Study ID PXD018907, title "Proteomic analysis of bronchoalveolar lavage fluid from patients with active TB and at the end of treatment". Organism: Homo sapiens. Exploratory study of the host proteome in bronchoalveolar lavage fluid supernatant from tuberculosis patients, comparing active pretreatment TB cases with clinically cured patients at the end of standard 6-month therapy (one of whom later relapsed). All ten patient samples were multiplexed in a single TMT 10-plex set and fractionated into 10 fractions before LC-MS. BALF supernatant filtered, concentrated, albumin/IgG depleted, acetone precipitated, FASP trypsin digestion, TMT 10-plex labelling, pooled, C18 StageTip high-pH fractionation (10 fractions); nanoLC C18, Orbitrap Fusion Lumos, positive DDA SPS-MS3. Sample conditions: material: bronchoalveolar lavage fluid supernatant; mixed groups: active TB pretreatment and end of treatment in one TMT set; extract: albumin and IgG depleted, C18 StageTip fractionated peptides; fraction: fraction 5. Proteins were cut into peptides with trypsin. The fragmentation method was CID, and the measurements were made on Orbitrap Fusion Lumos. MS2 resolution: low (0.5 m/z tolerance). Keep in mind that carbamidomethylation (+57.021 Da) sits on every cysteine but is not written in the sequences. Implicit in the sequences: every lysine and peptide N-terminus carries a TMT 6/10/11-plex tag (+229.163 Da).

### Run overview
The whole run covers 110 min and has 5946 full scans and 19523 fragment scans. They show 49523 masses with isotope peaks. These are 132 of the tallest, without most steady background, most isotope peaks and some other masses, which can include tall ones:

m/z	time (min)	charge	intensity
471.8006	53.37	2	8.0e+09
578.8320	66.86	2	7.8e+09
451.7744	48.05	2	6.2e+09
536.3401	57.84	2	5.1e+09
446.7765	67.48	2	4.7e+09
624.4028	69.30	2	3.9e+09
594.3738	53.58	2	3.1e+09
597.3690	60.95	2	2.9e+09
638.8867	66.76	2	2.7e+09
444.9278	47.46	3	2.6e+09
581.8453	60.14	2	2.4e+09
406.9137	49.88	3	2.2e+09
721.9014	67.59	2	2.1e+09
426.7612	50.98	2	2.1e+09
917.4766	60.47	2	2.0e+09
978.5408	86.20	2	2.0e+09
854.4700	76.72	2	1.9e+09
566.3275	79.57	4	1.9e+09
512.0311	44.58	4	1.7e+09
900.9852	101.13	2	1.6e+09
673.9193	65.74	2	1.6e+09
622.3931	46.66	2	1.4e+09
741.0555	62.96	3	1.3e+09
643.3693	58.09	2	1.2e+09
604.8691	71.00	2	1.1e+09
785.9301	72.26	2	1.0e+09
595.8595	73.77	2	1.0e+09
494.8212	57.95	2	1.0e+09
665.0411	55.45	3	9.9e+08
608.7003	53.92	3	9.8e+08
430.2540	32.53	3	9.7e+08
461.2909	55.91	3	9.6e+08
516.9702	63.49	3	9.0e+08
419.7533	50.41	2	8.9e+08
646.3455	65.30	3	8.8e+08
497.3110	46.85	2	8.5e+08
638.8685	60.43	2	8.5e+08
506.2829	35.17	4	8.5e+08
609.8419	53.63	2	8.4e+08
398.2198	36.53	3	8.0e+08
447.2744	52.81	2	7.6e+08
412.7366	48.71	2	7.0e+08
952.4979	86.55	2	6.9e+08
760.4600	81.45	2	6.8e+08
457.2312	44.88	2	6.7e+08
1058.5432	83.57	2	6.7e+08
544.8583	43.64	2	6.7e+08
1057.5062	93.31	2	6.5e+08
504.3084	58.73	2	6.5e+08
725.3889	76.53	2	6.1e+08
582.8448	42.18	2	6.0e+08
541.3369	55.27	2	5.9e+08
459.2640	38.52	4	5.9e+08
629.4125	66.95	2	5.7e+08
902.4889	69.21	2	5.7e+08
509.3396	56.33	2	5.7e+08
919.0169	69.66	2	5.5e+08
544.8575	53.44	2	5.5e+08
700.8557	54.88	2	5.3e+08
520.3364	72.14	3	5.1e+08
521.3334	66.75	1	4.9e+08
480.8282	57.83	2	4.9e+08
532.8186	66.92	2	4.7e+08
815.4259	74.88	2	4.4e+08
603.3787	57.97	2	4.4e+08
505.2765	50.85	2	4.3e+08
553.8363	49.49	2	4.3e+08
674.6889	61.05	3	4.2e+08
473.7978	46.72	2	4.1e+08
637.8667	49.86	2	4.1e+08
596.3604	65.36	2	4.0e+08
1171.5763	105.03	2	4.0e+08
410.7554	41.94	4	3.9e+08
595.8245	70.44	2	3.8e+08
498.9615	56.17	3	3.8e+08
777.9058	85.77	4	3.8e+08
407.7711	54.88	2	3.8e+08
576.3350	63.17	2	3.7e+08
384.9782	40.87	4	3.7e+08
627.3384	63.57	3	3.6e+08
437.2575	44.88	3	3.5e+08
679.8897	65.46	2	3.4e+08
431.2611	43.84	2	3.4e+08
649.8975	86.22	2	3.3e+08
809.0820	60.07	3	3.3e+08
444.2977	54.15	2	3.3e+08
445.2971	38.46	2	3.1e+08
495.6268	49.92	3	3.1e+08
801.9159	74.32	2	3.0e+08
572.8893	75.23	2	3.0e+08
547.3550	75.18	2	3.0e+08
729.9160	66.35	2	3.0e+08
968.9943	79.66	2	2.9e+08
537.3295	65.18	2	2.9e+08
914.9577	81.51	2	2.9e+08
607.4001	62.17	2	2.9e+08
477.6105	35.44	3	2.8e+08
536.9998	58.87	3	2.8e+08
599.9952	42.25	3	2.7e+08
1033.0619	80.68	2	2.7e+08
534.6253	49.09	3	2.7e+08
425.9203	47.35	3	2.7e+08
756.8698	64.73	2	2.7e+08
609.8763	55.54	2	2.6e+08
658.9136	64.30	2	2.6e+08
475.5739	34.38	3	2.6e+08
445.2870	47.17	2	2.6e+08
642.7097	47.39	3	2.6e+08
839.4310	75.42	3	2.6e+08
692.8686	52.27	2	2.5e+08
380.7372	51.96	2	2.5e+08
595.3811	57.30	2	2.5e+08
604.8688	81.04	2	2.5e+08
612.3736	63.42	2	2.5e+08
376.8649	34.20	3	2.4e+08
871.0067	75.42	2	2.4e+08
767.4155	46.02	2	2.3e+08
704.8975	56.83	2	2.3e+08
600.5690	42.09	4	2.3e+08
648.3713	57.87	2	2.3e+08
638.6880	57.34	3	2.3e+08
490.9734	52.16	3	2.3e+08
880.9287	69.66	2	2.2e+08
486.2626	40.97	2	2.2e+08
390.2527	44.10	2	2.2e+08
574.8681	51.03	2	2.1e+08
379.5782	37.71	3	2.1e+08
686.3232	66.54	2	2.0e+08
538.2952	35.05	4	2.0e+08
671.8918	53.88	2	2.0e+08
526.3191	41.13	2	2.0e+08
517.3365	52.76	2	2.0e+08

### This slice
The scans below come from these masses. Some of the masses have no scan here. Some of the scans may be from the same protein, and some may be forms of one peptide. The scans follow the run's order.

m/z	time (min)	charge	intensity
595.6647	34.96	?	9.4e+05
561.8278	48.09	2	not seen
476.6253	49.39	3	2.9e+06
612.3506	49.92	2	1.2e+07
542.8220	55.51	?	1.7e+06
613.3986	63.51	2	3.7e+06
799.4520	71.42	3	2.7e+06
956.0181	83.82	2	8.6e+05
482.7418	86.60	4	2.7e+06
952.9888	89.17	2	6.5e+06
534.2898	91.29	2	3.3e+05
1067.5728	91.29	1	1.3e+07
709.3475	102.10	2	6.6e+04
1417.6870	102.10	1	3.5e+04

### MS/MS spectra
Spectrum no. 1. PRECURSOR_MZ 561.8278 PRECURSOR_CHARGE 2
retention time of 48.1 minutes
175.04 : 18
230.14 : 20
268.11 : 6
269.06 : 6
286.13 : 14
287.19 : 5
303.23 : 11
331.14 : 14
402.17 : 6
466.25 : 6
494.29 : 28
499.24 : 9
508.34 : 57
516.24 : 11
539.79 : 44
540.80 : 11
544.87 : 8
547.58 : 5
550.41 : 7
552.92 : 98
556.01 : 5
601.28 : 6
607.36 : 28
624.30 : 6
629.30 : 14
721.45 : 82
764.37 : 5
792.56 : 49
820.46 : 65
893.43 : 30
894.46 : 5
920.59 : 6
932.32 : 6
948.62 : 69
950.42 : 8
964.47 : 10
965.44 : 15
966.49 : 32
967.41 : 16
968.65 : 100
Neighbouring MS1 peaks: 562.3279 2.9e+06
Ions assigned:
175.04 → y1
286.13 → y2-NH3
303.23 → y2 or a1
331.14 → b1
402.17 → y3
466.25 → a2
494.29 → b2
499.24 → y4-NH3
516.24 → y4
552.92 → p-H2O++
607.36 → b3
629.30 → y5
721.45 → b4
792.56 → y6
820.46 → b5
920.59 → a6
948.62 → b6
Sequence: TYLNVQR
Estimated confidence: 99%
Protein: Alpha-1-acid glycoprotein 1 (ORM1, P02763)

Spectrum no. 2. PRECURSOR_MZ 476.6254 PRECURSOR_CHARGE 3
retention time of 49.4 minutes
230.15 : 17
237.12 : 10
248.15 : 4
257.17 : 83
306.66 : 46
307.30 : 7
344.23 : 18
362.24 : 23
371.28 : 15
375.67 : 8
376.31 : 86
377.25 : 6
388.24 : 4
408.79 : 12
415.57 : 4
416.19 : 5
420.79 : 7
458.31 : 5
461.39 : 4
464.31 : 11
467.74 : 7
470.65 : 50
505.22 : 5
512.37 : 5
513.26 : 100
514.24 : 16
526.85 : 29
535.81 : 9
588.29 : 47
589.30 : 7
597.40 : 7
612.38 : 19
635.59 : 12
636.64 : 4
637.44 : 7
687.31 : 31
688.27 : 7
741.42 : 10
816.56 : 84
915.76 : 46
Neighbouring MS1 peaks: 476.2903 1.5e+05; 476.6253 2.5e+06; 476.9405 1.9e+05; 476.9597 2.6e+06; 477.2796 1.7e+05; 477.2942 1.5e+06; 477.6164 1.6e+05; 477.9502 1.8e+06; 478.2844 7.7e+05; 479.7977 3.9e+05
Ions assigned:
257.17 → y2++
306.66 → y3++
344.23 → b5++
362.24 → y4-H2O++
371.28 → y4++ or y8+++
376.31 → y1
377.25 → y1 isotope
388.24 → b2
408.79 → b6++
420.79 → y5++
470.65 → p-H2O+++
513.26 → y2
514.24 → y2 isotope
526.85 → b8++
588.29 → b4
589.30 → b4 isotope
612.38 → y3
687.31 → b5
688.27 → b5 isotope
741.42 → y4
816.56 → b6
915.76 → b7
Sequence: SASLVEVHK
Estimated confidence: 99%
Protein: Heat shock 70 kDa protein 4 (HSPA4, P34932)

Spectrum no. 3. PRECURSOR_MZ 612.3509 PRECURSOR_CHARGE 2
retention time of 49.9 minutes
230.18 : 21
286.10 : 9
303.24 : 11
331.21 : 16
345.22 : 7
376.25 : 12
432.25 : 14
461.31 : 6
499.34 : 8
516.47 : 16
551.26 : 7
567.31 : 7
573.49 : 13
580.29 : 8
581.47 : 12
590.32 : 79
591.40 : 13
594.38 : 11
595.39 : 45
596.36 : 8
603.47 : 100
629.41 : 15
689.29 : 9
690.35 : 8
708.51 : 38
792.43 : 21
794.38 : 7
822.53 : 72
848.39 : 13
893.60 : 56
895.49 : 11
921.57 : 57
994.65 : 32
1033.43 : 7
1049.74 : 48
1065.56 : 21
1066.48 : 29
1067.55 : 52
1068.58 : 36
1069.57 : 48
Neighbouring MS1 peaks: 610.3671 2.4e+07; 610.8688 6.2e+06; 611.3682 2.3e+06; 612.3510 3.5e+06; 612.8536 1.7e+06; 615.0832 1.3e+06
Against scan 1, this peptide measures about 101.05 Da heavier. The peaks in common include that scan's b1, y4, y5 and y6. Moved by the same mass: that scan's b2 to 595.39 (b3 here), b3 to 708.51 (b4 here), b4 to 822.53 (b5 here), b5 to 921.57 (b6 here), b6 to 1049.74 (b7 here).
Ions assigned:
286.10 → y2-NH3
303.24 → y2 or a1
331.21 → b1
432.25 → b2
499.34 → y4-NH3
516.47 → y4
567.31 → a3
595.39 → b3
596.36 → b3 isotope
603.47 → p-H2O++
629.41 → y5
708.51 → b4
792.43 → y6
794.38 → a5
822.53 → b5
893.60 → y7
921.57 → b6
1049.74 → b7
Sequence: TTYLNVQR
Estimated confidence: 99%
Protein: Alpha-1-acid glycoprotein 1 (ORM1, P02763)

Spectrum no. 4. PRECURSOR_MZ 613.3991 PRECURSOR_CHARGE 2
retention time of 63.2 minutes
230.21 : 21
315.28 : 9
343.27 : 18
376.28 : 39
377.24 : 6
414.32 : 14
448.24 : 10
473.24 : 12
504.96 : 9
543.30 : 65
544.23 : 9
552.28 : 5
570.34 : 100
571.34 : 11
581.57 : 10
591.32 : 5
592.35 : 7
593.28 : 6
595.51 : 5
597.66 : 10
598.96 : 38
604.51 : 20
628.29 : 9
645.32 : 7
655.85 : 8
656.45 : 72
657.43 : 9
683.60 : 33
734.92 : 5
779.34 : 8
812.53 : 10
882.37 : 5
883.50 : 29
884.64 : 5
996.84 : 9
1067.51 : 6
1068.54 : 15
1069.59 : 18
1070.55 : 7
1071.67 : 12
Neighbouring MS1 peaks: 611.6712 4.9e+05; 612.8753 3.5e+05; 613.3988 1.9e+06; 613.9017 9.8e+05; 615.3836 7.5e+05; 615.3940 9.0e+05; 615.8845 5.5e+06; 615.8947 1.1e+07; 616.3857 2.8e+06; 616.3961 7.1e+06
Ions assigned:
315.28 → a1
343.27 → b1
376.28 → y1
377.24 → y1 isotope
414.32 → b2
473.24 → y2
543.30 → b3
544.23 → b3 isotope
552.28 → y3-H2O
570.34 → y3
571.34 → y3 isotope
604.51 → p-H2O++
656.45 → b4
657.43 → b4 isotope
683.60 → y4
812.53 → y5
883.50 → y6
884.64 → y6 isotope
Sequence: LAQ[+0.9840]IPPK
Estimated confidence: 99%
Protein: Protein PALS1 (PALS1, Q8N3R9)

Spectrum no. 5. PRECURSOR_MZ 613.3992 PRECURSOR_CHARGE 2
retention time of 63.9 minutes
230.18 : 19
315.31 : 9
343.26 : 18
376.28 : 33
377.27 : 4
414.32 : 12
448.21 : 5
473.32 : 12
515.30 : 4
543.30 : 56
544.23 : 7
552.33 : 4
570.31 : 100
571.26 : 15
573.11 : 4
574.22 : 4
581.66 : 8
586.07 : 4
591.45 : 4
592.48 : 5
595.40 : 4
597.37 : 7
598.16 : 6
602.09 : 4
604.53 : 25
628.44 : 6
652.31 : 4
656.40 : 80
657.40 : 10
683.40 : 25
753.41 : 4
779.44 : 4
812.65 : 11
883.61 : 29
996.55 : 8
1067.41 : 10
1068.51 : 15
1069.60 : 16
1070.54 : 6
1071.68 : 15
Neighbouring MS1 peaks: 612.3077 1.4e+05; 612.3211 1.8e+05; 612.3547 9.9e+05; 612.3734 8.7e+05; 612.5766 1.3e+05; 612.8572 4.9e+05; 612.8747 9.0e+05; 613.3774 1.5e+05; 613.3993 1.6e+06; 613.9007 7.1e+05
The same precursor as scan 4. Recurring here: scan 4's b3, b4, y1, y2, y3, y4, y5 and y6.
Ions assigned:
315.31 → a1
343.26 → b1
376.28 → y1
377.27 → y1 isotope
414.32 → b2
473.32 → y2
515.30 → a3
543.30 → b3
544.23 → b3 isotope
552.33 → y3-H2O
570.31 → y3
571.26 → y3 isotope
604.53 → p-H2O++
628.44 → a4
656.40 → b4
657.40 → b4 isotope
683.40 → y4
753.41 → b5
812.65 → y5
883.61 → y6
Sequence: LAQ[+0.9840]IPPK
Estimated confidence: 99%
Protein: Protein PALS1 (PALS1, Q8N3R9)

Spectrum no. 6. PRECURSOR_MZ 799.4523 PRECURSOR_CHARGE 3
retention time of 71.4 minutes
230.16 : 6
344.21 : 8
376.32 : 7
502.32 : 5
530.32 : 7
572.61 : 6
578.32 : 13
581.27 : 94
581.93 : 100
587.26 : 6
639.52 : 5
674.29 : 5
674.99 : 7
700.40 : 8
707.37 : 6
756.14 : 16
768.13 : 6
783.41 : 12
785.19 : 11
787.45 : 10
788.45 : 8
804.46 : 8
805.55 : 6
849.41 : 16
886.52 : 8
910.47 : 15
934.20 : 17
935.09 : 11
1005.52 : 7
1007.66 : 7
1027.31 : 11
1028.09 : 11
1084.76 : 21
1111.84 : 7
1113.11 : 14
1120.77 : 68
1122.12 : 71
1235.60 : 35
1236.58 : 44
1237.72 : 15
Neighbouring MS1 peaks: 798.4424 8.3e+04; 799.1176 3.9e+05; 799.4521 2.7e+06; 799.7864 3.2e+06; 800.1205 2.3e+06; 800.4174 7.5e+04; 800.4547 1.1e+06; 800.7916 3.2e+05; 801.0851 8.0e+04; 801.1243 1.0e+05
Ions assigned:
344.21 → b1
376.32 → y1
502.32 → a2
530.32 → b2
578.32 → y3
581.27 → y6++
587.26 → b3
674.29 → y8++
700.40 → b4
707.37 → y4
756.14 → y9++
787.45 → b5
804.46 → y5
849.41 → y11++
886.52 → b6
910.47 → b12++
934.20 → y13++
1027.31 → y14++
1120.77 → b8
1235.60 → b9
Sequence: NWGLSVYADKPETTK
Estimated confidence: 99%
Protein: Alpha-1-acid glycoprotein 1 (ORM1, P02763)

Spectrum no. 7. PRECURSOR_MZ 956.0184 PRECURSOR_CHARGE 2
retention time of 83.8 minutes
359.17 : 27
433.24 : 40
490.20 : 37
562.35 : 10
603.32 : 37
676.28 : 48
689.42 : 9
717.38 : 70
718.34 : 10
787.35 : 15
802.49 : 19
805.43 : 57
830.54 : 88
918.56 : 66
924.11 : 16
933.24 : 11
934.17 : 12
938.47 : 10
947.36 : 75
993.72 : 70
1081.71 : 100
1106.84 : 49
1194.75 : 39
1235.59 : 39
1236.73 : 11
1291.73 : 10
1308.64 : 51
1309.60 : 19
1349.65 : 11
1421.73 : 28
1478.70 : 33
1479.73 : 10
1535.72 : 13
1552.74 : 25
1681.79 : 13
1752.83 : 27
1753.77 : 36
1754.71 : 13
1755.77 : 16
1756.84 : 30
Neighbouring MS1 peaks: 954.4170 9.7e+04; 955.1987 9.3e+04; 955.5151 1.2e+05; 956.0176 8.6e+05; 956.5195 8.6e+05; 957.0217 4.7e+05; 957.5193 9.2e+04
Ions assigned:
359.17 → b1
433.24 → y2
490.20 → b2
562.35 → y3
603.32 → b3
676.28 → y4
689.42 → a4
717.38 → b4
718.34 → b4 isotope
787.35 → y5-H2O
802.49 → a5
805.43 → y5
830.54 → b5
918.56 → y6
947.36 → p-H2O++
1081.71 → y7
1194.75 → y8
1235.59 → b8
1236.73 → b8 isotope
1291.73 → y9-NH3
1308.64 → y9
1309.60 → y9 isotope
1349.65 → b9
1421.73 → y10
1478.70 → b10
1479.73 → b10 isotope
1535.72 → b11
1552.74 → y11
Sequence: EMLNLYIENEGK
Estimated confidence: 99%
Protein: Heat shock 70 kDa protein 4 (HSPA4, P34932)

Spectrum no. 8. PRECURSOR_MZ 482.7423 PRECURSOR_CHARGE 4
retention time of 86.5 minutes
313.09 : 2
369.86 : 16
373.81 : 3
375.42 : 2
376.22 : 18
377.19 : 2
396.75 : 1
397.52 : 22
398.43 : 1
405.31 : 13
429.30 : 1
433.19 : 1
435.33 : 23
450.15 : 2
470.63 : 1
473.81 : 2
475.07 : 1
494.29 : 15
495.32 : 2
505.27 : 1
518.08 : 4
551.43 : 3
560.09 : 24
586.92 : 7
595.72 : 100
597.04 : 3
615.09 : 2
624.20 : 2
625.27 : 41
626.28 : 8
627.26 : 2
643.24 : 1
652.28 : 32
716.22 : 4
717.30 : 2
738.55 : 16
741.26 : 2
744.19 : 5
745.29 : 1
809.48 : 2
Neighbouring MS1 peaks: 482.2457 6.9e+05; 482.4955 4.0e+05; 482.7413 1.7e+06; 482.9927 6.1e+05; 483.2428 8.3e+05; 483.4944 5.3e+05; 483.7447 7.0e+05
Ions assigned:
369.86 → b4++
376.22 → y1
377.19 → y1 isotope
405.31 → b5++
494.29 → b2
495.32 → b2 isotope
551.43 → y7-H2O++
560.09 → y7++
586.92 → y8-H2O++
595.72 → y8++
625.27 → b3
626.28 → b3 isotope
652.28 → y9++
738.55 → b4
741.26 → y4-NH3
Sequence: TYMLAFDVNDEK plus an aluminium ion in place of three protons (+23.958 Da), site not determined
Estimated confidence: 90%
Protein: Alpha-1-acid glycoprotein 1 (ORM1, P02763)

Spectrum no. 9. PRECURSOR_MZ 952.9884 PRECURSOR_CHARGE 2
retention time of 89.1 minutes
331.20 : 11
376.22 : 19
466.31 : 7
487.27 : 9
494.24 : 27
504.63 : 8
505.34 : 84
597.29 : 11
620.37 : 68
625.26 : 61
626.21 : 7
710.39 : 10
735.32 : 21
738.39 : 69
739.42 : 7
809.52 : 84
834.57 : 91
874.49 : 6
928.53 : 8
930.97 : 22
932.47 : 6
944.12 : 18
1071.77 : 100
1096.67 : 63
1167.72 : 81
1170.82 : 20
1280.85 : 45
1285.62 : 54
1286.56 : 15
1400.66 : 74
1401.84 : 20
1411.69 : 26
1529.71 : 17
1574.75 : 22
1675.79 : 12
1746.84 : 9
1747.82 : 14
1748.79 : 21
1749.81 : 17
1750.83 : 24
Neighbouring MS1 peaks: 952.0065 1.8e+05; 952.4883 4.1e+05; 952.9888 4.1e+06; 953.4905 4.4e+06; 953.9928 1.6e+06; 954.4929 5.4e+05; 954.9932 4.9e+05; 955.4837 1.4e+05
Against scan 8, the neutral mass is about 22.98 Da lighter. The peaks in common include scan 8's b2, b3, b4 and y1.
Ions assigned:
331.20 → b1
376.22 → y1
466.31 → a2
487.27 → y2-H2O
494.24 → b2
505.34 → y2
597.29 → a3
620.37 → y3
625.26 → b3
626.21 → b3 isotope
710.39 → a4
735.32 → y4
738.39 → b4
739.42 → b4 isotope
809.52 → b5
834.57 → y5
928.53 → a6
932.47 → y6-NH3
944.12 → p-H2O++
1071.77 → b7
1096.67 → y7
1167.72 → y8
1170.82 → b8
1280.85 → y9
1285.62 → b9
1286.56 → b9 isotope
1400.66 → b10
1401.84 → b10 isotope
1411.69 → y10
1529.71 → b11
1574.75 → y11
Sequence: TYMLAFDVN[+0.9840]DEK
Estimated confidence: 99%
Protein: Alpha-1-acid glycoprotein 1 (ORM1, P02763)

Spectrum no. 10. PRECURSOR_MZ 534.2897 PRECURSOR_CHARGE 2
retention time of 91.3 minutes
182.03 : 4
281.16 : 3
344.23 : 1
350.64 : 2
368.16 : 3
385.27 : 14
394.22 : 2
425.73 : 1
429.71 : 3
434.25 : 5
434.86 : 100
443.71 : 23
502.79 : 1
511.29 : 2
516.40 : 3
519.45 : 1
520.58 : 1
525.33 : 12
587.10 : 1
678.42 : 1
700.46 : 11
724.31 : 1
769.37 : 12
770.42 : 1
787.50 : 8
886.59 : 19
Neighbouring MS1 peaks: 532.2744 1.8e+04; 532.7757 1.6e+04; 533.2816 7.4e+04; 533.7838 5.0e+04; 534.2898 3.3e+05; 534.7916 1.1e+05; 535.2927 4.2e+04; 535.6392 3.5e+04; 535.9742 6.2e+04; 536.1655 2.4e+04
Against scan 6, this peptide measures about 1328.77 Da lighter. Shared peaks include that scan's b4, b5 and b6.
Ions assigned:
182.03 → y1
281.16 → y2
368.16 → y3
525.33 → p-H2O++
700.46 → b4
769.37 → b5-H2O
787.50 → b5
886.59 → b6
Sequence: NWGLSVY
Estimated confidence: 99%
Protein: Alpha-1-acid glycoprotein 1 (ORM1, P02763)

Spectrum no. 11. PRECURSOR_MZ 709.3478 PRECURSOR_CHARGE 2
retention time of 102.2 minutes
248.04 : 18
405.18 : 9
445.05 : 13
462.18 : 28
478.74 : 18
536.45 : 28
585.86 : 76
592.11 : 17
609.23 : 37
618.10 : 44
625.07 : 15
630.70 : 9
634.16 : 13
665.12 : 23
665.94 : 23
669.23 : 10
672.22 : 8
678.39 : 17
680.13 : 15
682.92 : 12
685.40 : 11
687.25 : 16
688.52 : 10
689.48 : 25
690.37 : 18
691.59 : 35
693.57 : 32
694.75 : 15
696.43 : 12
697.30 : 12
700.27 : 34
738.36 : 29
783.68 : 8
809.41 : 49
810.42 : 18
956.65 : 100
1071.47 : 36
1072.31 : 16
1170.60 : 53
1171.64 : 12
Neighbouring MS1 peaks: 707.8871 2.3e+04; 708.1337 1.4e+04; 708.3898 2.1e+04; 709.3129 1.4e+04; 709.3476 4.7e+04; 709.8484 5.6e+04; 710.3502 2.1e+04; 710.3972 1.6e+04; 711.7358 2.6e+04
Relative to scan 9, the neutral mass is about 487.28 Da lighter. Shared peaks include that scan's b4, b5, b7 and b8. Moved by the same mass: scan 9's y4 to 248.04 (y2 here), y7 to 609.23 (y5 here), y8 to 680.13 (y6 here).
Ions assigned:
248.04 → y2
445.05 → y4-NH3
462.18 → y4
592.11 → y5-NH3
609.23 → y5
680.13 → y6
700.27 → p-H2O++
738.36 → b4
809.41 → b5
810.42 → b5 isotope
956.65 → b6
1071.47 → b7
1072.31 → b7 isotope
1170.60 → b8
1171.64 → b8 isotope
Sequence: TYMLAFDVND
Estimated confidence: 99%
Protein: Alpha-1-acid glycoprotein 1 (ORM1, P02763)

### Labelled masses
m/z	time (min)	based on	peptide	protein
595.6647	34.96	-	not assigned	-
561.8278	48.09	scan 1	TYLNVQR	ORM1
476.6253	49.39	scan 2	SASLVEVHK	HSPA4
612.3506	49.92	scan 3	TTYLNVQR	ORM1
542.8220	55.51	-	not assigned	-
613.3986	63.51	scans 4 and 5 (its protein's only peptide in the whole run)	LAQ[+0.9840]IPPK	PALS1 (rests on one peptide)
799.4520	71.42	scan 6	NWGLSVYADKPETTK	ORM1
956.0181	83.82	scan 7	EMLNLYIENEGK	HSPA4
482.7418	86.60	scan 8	TYMLAFDVNDEK with an aluminium ion in place of three protons (+23.958 Da); the site is not settled	ORM1
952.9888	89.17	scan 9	TYMLAFDVN[+0.9840]DEK	ORM1
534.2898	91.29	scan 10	NWGLSVY	ORM1
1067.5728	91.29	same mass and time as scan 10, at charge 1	NWGLSVY	ORM1
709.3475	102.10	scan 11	TYMLAFDVND	ORM1
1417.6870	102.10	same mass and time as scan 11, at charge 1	TYMLAFDVND	ORM1

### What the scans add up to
- Scans 1, 3, 6, 8, 9, 10 and 11: 6 peptides of Alpha-1-acid glycoprotein 1 (ORM1, P02763). These scans cover residues 94-101 and 127-153 of its 201 residues.
- Scans 2 and 7: 2 peptides of Heat shock 70 kDa protein 4 (HSPA4, P34932). These scans cover residues 494-502 and 592-603 of its 840 residues.